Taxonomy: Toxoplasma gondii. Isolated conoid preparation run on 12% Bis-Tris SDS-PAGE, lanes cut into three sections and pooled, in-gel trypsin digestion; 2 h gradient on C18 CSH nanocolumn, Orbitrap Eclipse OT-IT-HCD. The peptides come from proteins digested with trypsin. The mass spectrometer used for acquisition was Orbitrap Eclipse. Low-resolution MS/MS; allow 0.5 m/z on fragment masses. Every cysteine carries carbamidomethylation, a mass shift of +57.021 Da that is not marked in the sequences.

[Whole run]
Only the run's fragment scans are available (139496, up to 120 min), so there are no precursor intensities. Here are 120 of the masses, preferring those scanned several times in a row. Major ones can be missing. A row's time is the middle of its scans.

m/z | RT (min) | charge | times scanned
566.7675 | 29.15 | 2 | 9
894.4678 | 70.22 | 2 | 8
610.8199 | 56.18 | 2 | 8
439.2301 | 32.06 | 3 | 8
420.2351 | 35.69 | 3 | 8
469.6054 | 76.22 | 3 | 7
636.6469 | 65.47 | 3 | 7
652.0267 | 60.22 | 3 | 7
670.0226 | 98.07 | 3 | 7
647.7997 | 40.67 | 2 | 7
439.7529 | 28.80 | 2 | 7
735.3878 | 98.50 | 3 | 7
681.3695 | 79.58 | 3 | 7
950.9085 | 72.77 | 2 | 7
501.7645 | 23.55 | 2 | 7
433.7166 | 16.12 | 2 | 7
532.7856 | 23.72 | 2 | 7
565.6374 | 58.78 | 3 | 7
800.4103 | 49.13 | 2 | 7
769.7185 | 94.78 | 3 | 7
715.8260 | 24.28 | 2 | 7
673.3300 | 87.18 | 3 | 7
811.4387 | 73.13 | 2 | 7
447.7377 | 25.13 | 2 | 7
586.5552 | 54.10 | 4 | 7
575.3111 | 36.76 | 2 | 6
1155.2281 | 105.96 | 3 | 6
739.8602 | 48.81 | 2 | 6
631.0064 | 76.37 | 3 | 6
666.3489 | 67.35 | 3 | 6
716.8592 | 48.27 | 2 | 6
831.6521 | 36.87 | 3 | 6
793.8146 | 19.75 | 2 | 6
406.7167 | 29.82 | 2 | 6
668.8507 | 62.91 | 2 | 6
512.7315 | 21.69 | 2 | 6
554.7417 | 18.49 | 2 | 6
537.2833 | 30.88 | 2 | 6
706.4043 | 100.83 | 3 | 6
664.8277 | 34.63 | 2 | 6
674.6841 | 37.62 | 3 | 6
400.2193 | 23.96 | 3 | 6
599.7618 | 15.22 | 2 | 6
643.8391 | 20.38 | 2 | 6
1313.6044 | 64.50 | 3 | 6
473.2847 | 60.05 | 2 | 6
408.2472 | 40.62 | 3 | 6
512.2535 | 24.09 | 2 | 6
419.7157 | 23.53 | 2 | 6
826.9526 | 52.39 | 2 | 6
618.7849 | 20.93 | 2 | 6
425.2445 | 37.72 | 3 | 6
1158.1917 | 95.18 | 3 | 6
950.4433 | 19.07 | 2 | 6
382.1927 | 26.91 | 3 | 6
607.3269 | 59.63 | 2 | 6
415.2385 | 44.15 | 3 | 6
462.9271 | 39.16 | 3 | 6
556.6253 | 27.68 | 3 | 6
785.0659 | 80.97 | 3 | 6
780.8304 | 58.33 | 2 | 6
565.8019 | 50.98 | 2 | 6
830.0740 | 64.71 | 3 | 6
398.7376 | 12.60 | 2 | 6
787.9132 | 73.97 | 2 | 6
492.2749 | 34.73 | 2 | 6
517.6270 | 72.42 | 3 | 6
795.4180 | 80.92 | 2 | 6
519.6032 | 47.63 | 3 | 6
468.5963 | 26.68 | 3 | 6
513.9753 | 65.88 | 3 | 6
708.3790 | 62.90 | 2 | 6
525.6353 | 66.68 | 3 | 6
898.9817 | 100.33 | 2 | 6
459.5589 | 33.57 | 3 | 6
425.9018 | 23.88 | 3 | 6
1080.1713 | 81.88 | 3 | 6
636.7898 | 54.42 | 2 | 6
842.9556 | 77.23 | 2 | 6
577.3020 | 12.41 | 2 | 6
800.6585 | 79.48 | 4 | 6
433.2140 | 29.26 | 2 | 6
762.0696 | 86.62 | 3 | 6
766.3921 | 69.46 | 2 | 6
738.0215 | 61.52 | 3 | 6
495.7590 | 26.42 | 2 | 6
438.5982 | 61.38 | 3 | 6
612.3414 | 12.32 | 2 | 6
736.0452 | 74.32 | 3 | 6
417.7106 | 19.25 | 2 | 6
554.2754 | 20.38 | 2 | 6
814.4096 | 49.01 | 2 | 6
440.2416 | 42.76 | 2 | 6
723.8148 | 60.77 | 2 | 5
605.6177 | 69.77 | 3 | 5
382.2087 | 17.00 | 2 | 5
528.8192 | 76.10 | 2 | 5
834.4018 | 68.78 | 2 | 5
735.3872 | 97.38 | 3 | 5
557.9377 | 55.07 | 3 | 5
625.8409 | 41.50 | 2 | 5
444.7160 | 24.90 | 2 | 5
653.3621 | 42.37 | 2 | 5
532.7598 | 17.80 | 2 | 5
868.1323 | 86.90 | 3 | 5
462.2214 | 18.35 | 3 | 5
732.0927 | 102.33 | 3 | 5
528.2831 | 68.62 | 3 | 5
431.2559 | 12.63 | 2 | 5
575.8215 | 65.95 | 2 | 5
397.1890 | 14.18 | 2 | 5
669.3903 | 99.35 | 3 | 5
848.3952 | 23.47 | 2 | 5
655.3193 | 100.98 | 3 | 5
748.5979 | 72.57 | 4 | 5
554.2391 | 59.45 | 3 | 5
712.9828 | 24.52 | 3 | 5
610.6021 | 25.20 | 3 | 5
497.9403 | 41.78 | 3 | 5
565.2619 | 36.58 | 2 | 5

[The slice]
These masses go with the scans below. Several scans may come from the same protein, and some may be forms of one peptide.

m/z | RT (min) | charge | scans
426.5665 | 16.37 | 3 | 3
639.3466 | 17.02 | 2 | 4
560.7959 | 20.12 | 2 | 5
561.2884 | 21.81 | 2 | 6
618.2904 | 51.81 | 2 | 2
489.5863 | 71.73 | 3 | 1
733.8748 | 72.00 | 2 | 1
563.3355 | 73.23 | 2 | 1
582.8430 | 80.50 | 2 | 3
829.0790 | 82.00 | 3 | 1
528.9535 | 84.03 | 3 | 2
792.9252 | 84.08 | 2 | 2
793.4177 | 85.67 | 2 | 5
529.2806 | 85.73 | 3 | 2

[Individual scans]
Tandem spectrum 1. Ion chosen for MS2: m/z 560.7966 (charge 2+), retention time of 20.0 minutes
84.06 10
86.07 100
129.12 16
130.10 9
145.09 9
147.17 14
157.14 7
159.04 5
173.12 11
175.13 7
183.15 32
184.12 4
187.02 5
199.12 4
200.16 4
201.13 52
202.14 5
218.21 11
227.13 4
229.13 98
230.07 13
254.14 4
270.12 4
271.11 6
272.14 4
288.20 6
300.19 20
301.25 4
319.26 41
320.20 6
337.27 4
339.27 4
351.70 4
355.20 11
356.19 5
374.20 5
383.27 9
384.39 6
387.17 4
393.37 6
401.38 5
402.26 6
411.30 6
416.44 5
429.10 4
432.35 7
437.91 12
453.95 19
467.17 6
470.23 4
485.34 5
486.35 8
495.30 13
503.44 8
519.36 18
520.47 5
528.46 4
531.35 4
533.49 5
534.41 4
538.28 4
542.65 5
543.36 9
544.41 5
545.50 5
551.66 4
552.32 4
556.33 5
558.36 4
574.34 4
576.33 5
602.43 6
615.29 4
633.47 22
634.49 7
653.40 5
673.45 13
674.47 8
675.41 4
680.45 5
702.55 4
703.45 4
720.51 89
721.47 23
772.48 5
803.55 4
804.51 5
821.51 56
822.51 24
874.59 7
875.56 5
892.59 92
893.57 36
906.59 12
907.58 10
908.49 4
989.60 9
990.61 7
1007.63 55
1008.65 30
Possible sequences:
1. LDATSNSITAK 0.99
Peaks accounted for:
y1-H2O	129.12
y1	147.17
y2-H2O	200.16
a2	201.13
y2	218.21
b2	229.13
b3	300.19
y3	319.26
b4-H2O	383.27
b4	401.38
y4	432.35
y9-H2O²⁺	437.91
b5-H2O	470.23
y10-H2O²⁺	495.30
y5	519.36
y5 13C	520.47
a6	574.34
b6	602.43
y6	633.47
y6 13C	634.49
y7	720.51
y7 13C	721.47
y8-H2O	803.55
y8-NH3	804.51
y8	821.51
y8 13C	822.51
y9-H2O	874.59
y9	892.59
y9 13C	893.57
y10-H2O	989.60
y10	1007.63
y10 13C	1008.65

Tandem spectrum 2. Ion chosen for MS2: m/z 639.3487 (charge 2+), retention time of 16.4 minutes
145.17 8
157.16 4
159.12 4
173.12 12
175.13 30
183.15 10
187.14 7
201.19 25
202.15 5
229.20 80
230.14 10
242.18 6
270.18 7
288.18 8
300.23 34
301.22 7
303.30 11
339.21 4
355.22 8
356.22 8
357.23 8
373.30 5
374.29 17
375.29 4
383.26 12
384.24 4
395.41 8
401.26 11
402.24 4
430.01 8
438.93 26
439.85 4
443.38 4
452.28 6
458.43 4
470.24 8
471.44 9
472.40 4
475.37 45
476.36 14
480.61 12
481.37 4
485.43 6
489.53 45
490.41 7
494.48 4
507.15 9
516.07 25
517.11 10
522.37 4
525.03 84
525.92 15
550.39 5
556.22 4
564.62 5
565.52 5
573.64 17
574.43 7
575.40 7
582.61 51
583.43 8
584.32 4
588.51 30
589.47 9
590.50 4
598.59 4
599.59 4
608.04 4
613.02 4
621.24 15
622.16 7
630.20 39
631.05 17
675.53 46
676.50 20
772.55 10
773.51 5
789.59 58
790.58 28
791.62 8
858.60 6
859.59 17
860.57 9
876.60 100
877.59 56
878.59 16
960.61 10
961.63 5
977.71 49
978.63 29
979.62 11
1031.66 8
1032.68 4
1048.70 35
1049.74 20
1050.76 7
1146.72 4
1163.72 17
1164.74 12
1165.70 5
Possible sequences:
1. LDATSNSITAKR via the M+1 peak 0.99
Peaks accounted for:
y1-H2O	157.16
y1	175.13
a2	201.19
b2	229.20
b3	300.23
y2	303.30
a4	373.30
y3	374.29
y3 13C	375.29
b4-H2O	383.26
y7²⁺	395.41
b4	401.26
b4 13C	402.24
y8-H2O²⁺	430.01
y8²⁺	438.93
y4-NH3	458.43
b5-H2O	470.24
y4	475.37
y4 13C	476.36
y9²⁺	489.53
y10-H2O²⁺	516.07
y10²⁺	525.03
y11²⁺	582.61
y5	588.51
y5 13C	589.47
precursor-H2O²⁺	630.20
y6	675.53
y6 13C	676.50
y7-NH3	772.55
y7-NH3 13C	773.51
y7	789.59
y7 13C	790.58
y8-H2O	858.60
y8-NH3	859.59
y8-NH3 13C	860.57
y8	876.60
y8 13C	877.59
y9-NH3	960.61
y9-NH3 13C	961.63
y9	977.71
y9 13C	978.63
y10-NH3	1031.66
y10-NH3 13C	1032.68
y10	1048.70
y10 13C	1049.74
y11-NH3	1146.72
y11	1163.72
y11 13C	1164.74

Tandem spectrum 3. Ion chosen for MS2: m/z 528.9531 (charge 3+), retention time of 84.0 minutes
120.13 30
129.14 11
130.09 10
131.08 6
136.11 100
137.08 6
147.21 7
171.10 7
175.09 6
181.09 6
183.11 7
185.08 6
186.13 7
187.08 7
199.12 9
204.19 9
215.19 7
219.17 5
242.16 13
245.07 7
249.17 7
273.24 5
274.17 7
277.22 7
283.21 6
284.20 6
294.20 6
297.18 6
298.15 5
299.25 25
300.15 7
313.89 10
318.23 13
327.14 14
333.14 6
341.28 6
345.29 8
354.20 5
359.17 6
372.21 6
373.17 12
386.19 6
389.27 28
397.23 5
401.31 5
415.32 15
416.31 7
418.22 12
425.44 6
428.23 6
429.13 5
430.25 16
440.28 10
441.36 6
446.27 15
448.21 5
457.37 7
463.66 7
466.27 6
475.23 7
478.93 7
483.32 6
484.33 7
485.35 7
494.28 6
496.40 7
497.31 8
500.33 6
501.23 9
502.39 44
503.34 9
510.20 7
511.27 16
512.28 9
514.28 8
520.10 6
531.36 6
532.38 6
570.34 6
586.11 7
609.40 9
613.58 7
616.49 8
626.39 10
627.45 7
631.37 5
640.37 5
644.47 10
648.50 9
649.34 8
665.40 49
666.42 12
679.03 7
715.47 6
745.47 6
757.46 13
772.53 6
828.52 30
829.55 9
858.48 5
Possible sequences:
1. IQGFPTLYYLANGK 0.99
Peaks accounted for:
immonium F	120.13
y1-H2O	129.14
immonium Y	136.11
y1	147.21
y2	204.19
b2	242.16
b3	299.25
y3	318.23
y4	389.27
b4	446.27
y5	502.39
y5 13C	503.34
y10²⁺	570.34
b6-H2O	626.39
y6	665.40
y6 13C	666.42
b7	757.46
y7	828.52
y7 13C	829.55

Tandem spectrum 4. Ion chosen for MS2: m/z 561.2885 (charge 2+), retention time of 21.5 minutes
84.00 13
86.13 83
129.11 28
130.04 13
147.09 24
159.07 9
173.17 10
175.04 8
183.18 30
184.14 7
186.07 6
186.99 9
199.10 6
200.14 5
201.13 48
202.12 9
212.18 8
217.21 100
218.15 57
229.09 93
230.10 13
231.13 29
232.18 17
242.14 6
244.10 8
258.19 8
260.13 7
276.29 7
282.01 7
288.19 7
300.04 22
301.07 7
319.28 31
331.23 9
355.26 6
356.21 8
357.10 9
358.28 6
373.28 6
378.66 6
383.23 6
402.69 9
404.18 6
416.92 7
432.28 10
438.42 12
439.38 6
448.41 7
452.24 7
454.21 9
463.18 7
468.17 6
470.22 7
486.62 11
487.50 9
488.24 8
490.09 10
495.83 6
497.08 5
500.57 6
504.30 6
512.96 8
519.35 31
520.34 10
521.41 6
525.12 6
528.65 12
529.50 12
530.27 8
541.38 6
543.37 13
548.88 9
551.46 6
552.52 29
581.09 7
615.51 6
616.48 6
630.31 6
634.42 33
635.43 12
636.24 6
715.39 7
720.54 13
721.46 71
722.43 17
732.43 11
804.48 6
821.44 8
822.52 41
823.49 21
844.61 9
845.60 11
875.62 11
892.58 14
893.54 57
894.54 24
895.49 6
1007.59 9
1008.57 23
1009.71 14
Compared with scan 1, the neutral mass is about 0.98 Da heavier. Shared peaks include that scan's b2, y1, y3, y4 and y5.
Possible sequences:
1. LDATSN[Deamidated]SITAK 0.98
Peaks accounted for:
y1-H2O	129.11
y1	147.09
a2	201.13
b2	229.09
y3	319.28
a4	373.28
b4-H2O	383.23
y4	432.28
b5-H2O	470.22
b5	488.24
y5	519.35
y5 13C	520.34
precursor-H2O²⁺	552.52
y6	634.42
y6 13C	635.43
y7	721.46
y7 13C	722.43
y8-H2O	804.48
y8	822.52
y8 13C	823.49
y9	893.54
y9 13C	894.54
y10	1008.57
y10 13C	1009.71

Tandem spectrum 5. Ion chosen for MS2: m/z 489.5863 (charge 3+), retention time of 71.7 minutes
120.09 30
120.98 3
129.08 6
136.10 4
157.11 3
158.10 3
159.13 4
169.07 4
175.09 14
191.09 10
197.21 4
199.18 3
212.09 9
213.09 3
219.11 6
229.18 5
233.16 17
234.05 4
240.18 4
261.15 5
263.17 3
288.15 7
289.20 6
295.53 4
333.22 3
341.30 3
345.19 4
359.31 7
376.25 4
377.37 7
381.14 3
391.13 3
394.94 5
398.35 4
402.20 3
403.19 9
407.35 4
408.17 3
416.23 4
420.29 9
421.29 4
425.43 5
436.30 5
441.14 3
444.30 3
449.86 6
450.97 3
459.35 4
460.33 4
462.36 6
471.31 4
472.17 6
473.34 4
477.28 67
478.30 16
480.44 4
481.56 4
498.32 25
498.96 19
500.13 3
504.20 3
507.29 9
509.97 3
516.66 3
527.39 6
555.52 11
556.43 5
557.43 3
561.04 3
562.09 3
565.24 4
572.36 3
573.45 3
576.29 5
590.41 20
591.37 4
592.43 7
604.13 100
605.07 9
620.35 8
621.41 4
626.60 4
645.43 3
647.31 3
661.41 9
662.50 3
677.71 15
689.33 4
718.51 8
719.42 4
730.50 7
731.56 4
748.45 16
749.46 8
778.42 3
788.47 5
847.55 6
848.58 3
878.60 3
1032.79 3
Possible sequences:
1. AFGCALVSALGSSAR 0.99
Peaks accounted for:
immonium F	120.09
y1	175.09
a2	191.09
b2	219.11
y3	333.22
y4	420.29
b4	436.30
y5	477.28
y5 13C	478.30
b5	507.29
y6-H2O	572.36
y6	590.41
y6 13C	591.37
b6	620.35
y7	661.41
y7 13C	662.50
y8	748.45
y8 13C	749.46
y9	847.55
y9 13C	848.58

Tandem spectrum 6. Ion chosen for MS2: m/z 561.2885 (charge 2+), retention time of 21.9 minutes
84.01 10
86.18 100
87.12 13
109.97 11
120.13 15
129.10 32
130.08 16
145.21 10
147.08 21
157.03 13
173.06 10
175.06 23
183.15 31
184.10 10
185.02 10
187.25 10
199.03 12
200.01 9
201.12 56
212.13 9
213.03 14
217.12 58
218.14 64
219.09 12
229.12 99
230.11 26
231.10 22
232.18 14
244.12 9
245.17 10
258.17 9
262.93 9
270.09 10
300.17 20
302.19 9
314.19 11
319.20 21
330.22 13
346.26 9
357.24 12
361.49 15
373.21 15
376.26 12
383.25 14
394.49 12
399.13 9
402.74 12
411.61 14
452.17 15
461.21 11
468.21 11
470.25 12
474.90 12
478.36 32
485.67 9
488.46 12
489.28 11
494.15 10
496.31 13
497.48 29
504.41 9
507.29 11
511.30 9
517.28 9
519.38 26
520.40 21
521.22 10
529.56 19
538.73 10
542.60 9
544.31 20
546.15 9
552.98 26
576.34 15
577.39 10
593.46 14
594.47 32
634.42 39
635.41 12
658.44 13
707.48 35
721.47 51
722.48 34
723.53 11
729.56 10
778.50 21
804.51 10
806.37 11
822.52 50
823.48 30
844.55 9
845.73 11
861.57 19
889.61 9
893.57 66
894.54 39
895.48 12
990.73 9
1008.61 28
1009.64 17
Same precursor as scan 4 and at about the same time. Shared peaks include scan 4's y1, y3, y5, y6, y7, y8, y9 and y10.
Possible sequences:
1. LDATSN[Deamidated]SITAK 0.90
Peaks accounted for:
y1-H2O	129.10
y1	147.08
a2	201.12
y2	218.14
b2	229.12
b3	300.17
y3	319.20
b4-H2O	383.25
y5	519.38
y6	634.42
y6 13C	635.41
y7	721.47
y8-H2O	804.51
y8	822.52
y8 13C	823.48
y9	893.57
y9 13C	894.54
y10	1008.61
y10 13C	1009.64

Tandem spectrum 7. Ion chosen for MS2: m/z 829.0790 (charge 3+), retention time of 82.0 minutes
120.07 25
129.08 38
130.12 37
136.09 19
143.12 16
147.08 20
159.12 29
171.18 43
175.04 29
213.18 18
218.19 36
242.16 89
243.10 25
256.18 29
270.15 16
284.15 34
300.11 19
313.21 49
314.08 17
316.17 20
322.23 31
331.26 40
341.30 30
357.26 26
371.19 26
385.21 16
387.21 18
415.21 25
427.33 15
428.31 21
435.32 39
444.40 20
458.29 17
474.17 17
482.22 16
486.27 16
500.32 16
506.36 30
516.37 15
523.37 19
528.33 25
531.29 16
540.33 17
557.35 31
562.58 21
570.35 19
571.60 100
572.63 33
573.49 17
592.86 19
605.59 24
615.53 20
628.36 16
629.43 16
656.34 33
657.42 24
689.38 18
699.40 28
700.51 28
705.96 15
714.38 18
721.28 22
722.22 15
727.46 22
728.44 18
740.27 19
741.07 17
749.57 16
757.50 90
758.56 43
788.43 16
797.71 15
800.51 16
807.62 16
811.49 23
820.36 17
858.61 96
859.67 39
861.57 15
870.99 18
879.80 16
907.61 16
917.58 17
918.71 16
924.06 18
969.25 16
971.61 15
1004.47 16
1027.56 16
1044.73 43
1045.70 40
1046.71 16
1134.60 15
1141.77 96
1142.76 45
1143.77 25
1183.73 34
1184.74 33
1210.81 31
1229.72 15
Possible sequences:
1. VAAVWEACTGPDSPWTGQQIIAK 0.99
Peaks accounted for:
a2	143.12
y1	147.08
immonium W	159.12
b2	171.18
y2	218.19
b3	242.16
y3	331.26
b4	341.30
y4-NH3	427.33
y4	444.40
y10²⁺ or b11²⁺	571.60
b6	656.34
y13²⁺ or b14²⁺	721.28
b7	727.46
y14²⁺	749.57
y7	757.50
y7 13C	758.56
y8	858.61
y8 13C	859.67
b10-H2O or y9-NH3	1027.56
y9	1044.73
b21²⁺	1134.60
y10	1141.77
y10 13C	1142.76

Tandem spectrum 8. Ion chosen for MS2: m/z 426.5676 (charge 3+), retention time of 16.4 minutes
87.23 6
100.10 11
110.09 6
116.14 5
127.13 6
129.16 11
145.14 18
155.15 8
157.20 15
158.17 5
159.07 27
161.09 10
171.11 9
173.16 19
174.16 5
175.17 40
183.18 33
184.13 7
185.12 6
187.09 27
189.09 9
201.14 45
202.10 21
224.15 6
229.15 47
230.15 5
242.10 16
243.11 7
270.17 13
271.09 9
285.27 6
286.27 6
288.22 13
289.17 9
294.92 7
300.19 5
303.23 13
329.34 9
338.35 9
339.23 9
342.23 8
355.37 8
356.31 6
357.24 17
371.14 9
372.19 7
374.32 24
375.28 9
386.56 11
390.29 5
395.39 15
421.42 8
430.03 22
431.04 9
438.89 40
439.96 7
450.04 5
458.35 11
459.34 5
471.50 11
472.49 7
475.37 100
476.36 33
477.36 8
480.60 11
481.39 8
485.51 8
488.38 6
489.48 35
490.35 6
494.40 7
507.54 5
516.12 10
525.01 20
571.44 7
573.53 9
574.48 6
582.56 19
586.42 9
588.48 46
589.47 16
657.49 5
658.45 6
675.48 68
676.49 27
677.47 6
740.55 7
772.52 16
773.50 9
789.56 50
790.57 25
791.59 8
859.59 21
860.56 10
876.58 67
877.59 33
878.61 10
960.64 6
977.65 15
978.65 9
Possible sequences:
1. LDATSNSITAKR via the M+1 peak 0.99
Peaks accounted for:
y1-H2O	157.20
y1	175.17
a2	201.14
b2	229.15
y2-H2O	285.27
y2-NH3	286.27
b3	300.19
y2	303.23
y6²⁺	338.35
y3-NH3	357.24
y3	374.32
y7²⁺	395.39
y8²⁺	438.89
y4-NH3	458.35
y4	475.37
y4 13C	476.36
b5	488.38
y9²⁺	489.48
y10²⁺	525.01
y5-NH3	571.44
y11²⁺	582.56
y5	588.48
y5 13C	589.47
y6-H2O	657.49
y6-NH3	658.45
y6	675.48
y6 13C	676.49
y7-NH3	772.52
y7-NH3 13C	773.50
y7	789.56
y7 13C	790.57
y8	876.58
y8 13C	877.59
y9	977.65
y9 13C	978.65

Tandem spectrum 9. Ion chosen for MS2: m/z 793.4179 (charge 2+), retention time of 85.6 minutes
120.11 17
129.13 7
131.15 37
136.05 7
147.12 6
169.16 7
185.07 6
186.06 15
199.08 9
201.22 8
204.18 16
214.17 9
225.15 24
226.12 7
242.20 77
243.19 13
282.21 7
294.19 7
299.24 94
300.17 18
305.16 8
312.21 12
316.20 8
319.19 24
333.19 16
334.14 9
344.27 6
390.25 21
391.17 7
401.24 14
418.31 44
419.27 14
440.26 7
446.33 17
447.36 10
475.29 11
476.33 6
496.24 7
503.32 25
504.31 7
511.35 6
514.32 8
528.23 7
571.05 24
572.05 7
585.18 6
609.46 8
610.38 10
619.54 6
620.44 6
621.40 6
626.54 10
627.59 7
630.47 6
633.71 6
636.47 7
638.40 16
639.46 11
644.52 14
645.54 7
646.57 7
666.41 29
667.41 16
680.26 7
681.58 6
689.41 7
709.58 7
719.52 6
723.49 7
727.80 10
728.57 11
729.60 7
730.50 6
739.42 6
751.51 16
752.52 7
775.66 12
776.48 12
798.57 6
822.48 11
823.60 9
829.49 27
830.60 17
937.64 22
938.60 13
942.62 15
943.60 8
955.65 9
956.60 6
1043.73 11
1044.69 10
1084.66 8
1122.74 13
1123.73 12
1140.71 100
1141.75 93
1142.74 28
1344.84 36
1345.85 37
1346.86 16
Against scan 3, this peptide measures about 0.98 Da heavier. The peaks in common include scan 3's b2, b3, b4, y1 and y2.
Possible sequences:
1. IQGFPTLYYLAN[Deamidated]GK 0.99
Peaks accounted for:
immonium F	120.11
y1-H2O	129.13
immonium Y	136.05
y1	147.12
y2	204.18
a2	214.17
b2-NH3	225.15
b2	242.20
b3-NH3	282.21
b3	299.24
y3	319.19
y4	390.25
y4 13C	391.17
a4	418.31
b4	446.33
y5	503.32
y5 13C	504.31
y10²⁺	571.05
b6 or y11²⁺	644.52
y6	666.41
y6 13C	667.41
b7-H2O	739.42
y7	829.49
y7 13C	830.60
y8	942.62
y8 13C	943.60
y9	1043.73
y10	1140.71
y12	1344.84
y12 13C	1345.85

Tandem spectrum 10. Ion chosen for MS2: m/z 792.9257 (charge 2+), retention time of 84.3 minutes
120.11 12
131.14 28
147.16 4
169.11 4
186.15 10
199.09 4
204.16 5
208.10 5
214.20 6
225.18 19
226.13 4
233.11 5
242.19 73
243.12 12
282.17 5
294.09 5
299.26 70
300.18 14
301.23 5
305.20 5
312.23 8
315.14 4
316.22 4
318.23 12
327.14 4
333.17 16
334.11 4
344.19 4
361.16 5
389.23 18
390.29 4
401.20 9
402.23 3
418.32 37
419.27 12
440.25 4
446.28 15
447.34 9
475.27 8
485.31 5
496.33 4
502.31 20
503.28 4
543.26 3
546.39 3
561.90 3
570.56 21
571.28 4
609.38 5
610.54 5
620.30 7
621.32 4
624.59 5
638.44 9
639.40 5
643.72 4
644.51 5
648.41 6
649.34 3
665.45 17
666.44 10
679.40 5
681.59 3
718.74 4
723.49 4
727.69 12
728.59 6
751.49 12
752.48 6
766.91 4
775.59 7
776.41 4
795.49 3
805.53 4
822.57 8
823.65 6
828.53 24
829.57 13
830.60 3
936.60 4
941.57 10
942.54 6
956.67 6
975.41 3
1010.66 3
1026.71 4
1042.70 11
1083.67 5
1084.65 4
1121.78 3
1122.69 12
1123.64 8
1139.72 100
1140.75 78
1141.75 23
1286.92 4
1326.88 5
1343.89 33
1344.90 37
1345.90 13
The same neutral mass as scan 3, in a different charge state and at about the same time. The peaks in common include that scan's y1, y2, y3, y4, y5, y6, y7 and y10²⁺.
Possible sequences:
1. IQGFPTLYYLANGK 0.99
Peaks accounted for:
immonium F	120.11
y1	147.16
y2-H2O	186.15
y2	204.16
a2	214.20
b2-NH3	225.18
b2	242.19
b3-NH3	282.17
b3	299.26
y3	318.23
y4	389.23
y4 13C	390.29
a4	418.32
b4	446.28
y5-NH3	485.31
y5	502.31
y5 13C	503.28
b5	543.26
y10²⁺	570.56
y6-NH3	648.41
y6-NH3 13C	649.34
y6	665.45
y6 13C	666.44
y7	828.53
y7 13C	829.57
y8	941.57
y8 13C	942.54
y9	1042.70
b9	1083.67
y10-NH3	1122.69
y10-NH3 13C	1123.64
y10	1139.72
y10 13C	1140.75
y12	1343.89

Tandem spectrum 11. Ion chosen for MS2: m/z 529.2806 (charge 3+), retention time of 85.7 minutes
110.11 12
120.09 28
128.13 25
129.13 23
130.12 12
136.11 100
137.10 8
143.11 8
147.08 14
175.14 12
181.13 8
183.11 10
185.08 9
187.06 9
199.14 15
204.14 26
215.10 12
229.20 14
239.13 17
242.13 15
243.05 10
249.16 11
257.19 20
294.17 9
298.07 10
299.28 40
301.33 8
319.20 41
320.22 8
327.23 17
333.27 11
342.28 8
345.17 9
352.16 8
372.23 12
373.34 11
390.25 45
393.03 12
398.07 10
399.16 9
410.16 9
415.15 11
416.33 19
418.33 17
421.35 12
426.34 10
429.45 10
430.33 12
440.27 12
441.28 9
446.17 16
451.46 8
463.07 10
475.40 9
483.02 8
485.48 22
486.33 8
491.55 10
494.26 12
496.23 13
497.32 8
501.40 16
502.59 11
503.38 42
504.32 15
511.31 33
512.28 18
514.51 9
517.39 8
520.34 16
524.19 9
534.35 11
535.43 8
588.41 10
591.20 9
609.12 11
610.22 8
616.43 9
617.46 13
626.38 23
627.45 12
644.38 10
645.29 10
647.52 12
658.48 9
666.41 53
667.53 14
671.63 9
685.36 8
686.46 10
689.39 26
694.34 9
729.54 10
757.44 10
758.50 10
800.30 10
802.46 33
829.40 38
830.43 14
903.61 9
Same neutral mass as scan 9, at another charge and at about the same time. Shared peaks include that scan's b3, y1, y2, y3, y4, y5, y6 and y7.
Possible sequences:
1. IQGFPTLYYLAN[Deamidated]GK 0.99
Peaks accounted for:
immonium F	120.09
immonium Y	136.11
y1	147.08
y2	204.14
b2	242.13
b3	299.28
y3	319.20
y4-H2O	372.23
y4	390.25
y5	503.38
y5 13C	504.32
b6-H2O	626.38
b6-H2O 13C	627.45
b6 or y11²⁺	644.38
y6	666.41
y6 13C	667.53
b7	757.44
y7	829.40
y7 13C	830.43

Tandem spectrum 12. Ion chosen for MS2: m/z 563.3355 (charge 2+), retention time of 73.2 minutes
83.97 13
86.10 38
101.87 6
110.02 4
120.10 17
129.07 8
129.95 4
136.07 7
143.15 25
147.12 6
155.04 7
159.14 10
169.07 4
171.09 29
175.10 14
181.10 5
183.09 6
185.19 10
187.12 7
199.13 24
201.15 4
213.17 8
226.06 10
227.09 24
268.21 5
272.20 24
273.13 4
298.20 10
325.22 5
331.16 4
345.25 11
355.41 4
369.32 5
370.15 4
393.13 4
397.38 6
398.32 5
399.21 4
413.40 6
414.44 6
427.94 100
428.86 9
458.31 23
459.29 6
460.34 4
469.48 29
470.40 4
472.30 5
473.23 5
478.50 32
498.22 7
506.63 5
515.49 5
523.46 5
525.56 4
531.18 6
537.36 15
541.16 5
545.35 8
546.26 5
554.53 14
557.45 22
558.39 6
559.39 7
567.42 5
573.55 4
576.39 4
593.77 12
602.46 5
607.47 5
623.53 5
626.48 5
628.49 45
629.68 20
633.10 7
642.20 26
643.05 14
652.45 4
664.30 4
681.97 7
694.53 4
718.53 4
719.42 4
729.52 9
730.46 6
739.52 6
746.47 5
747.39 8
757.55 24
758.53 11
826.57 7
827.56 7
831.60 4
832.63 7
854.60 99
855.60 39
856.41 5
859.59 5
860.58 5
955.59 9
Possible sequences:
1. GLTPEAVLGLR 0.99
Peaks accounted for:
immonium L/I	86.10
a2	143.15
b2	171.09
y1	175.10
b3	272.20
y3	345.25
b4	369.32
y8²⁺	427.94
y4	458.31
y4 13C	459.29
y9-H2O²⁺	469.48
y9²⁺	478.50
b5	498.22
precursor-H2O²⁺	554.53
y5	557.45
y5 13C	558.39
y6	628.49
y6 13C	629.68
y7-H2O	739.52
y7	757.55
y7 13C	758.53
y8	854.60
y8 13C	855.60
y9	955.59

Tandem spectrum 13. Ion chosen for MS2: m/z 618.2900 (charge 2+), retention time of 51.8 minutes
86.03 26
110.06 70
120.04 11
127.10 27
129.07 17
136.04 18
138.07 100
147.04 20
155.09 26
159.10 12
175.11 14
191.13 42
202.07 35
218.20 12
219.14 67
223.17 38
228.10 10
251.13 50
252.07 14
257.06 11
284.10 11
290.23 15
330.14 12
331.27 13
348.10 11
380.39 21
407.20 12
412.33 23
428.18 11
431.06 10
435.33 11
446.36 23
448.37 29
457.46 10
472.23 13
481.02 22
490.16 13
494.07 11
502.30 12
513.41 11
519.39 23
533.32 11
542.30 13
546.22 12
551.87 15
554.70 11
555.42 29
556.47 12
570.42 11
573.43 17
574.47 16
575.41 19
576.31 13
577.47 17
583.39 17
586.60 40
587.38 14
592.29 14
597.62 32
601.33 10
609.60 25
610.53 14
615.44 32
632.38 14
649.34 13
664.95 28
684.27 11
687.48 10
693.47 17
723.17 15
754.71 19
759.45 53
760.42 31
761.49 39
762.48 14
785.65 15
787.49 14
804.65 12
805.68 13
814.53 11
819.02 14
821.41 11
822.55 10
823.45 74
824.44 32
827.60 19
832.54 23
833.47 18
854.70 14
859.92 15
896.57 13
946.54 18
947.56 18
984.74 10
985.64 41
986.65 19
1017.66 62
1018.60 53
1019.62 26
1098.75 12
Possible sequences:
1. AM[Oxidation]ANAWEDLAK 0.99
Peaks accounted for:
immonium L/I	86.03
y1	147.04
immonium W	159.10
a2	191.13
y2	218.20
b2	219.14
b3	290.23
y3	331.27
y4	446.36
y5	575.41
precursor-H2O²⁺	609.60
y6	761.49
y6 13C	762.48
y7	832.54
y8	946.54
y9	1017.66

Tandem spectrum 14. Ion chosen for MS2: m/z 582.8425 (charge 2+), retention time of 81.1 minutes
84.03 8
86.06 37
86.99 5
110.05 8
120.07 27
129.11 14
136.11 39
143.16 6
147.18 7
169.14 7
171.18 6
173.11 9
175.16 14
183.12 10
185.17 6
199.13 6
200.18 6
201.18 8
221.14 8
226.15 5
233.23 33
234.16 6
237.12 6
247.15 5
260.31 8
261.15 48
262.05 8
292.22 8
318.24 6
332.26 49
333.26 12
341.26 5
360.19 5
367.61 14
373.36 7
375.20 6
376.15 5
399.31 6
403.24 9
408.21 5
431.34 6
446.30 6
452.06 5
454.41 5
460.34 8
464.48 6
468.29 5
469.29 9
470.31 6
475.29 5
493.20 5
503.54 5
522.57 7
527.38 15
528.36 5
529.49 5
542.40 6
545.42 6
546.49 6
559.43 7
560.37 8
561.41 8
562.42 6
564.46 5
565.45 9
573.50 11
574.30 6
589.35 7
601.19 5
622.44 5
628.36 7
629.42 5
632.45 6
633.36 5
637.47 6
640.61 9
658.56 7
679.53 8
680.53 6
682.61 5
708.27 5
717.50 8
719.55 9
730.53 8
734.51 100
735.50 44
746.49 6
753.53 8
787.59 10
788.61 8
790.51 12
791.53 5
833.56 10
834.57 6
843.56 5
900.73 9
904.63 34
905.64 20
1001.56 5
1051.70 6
Possible sequences:
1. LFAVPYVSLR 0.99
Peaks accounted for:
immonium F	120.07
immonium Y	136.11
y1	175.16
a2	233.23
b2	261.15
b3	332.26
y3	375.20
a4	403.24
b4	431.34
y5	637.47
y6	734.51
y6 13C	735.50
b7	790.51
b7 13C	791.53
y7	833.56
y7 13C	834.57
y8	904.63
y8 13C	905.64
y9	1051.70

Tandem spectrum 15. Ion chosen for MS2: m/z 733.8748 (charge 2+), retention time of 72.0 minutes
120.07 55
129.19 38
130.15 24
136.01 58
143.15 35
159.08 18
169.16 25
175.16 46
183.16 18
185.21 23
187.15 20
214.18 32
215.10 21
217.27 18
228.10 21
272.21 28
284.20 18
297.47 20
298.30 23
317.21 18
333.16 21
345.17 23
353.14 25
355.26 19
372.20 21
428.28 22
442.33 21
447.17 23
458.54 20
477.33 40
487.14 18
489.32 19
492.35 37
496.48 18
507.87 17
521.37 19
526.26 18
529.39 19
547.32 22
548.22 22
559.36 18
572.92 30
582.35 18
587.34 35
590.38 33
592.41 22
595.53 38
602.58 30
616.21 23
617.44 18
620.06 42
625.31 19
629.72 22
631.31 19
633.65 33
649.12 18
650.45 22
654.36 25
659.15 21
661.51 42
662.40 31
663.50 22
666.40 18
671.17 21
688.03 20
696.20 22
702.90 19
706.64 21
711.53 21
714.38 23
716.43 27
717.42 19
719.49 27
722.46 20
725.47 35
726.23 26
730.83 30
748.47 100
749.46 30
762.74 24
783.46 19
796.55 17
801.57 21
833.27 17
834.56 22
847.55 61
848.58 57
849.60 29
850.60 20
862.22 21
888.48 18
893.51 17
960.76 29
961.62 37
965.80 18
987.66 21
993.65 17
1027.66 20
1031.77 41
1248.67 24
The same neutral mass as scan 5, in a different charge state and at about the same time. The peaks in common include scan 5's y1, y3, y5, y6, y7, y8 and y9.
Possible sequences:
1. AFGCALVSALGSSAR 0.99
Peaks accounted for:
immonium F	120.07
y1	175.16
y3	333.16
y5	477.33
b5-H2O	489.32
y6	590.38
a6	592.41
y7	661.51
b7	719.49
y8	748.47
y8 13C	749.46
y9	847.55
y10	960.76
y11	1031.77
y13	1248.67

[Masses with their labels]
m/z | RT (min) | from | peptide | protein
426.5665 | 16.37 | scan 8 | LDATSNSITAKR via the M+1 peak | Thioredoxin domain-containing protein (A0A125YFL4)
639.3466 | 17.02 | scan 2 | LDATSNSITAKR via the M+1 peak | Thioredoxin domain-containing protein (A0A125YFL4)
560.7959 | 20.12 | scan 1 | LDATSNSITAK | Thioredoxin domain-containing protein (A0A125YFL4)
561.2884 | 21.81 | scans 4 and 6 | LDATSN[Deamidated]SITAK | Thioredoxin domain-containing protein (A0A125YFL4)
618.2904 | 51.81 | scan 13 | AM[Oxidation]ANAWEDLAK | Thioredoxin domain-containing protein (A0A125YFL4)
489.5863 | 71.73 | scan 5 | AFGCALVSALGSSAR | APT1
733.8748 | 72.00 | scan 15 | AFGCALVSALGSSAR | APT1
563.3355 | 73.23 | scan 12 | GLTPEAVLGLR | Uncharacterized protein (S8GHN0)
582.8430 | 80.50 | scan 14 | LFAVPYVSLR | Uncharacterized protein (S8GHN0)
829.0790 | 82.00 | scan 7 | VAAVWEACTGPDSPWTGQQIIAK | APT1
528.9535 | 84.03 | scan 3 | IQGFPTLYYLANGK | Thioredoxin domain-containing protein (A0A125YFL4)
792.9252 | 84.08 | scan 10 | IQGFPTLYYLANGK | Thioredoxin domain-containing protein (A0A125YFL4)
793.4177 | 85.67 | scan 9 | IQGFPTLYYLAN[Deamidated]GK | Thioredoxin domain-containing protein (A0A125YFL4)
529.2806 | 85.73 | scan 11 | IQGFPTLYYLAN[Deamidated]GK | Thioredoxin domain-containing protein (A0A125YFL4)

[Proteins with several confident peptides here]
- Scans 1, 2, 3, 4, 6, 8, 9, 10, 11 and 13: 4 peptides of Thioredoxin domain-containing protein (TGME49_247350, A0A125YFL4). These scans cover residues 162-172, 183-194 and 197-210 of its 312 residues.
- Scans 5, 7 and 15: 2 peptides of Apicoplast triosephosphate translocator APT1 (APT1, S8F1G8). These scans cover residues 193-207 and 254-276 of its 352 residues.
- Scans 12 and 14: 2 peptides of Uncharacterized protein (TGME49_289700, S8GHN0). These scans cover residues 151-160 and 313-323 of its 588 residues.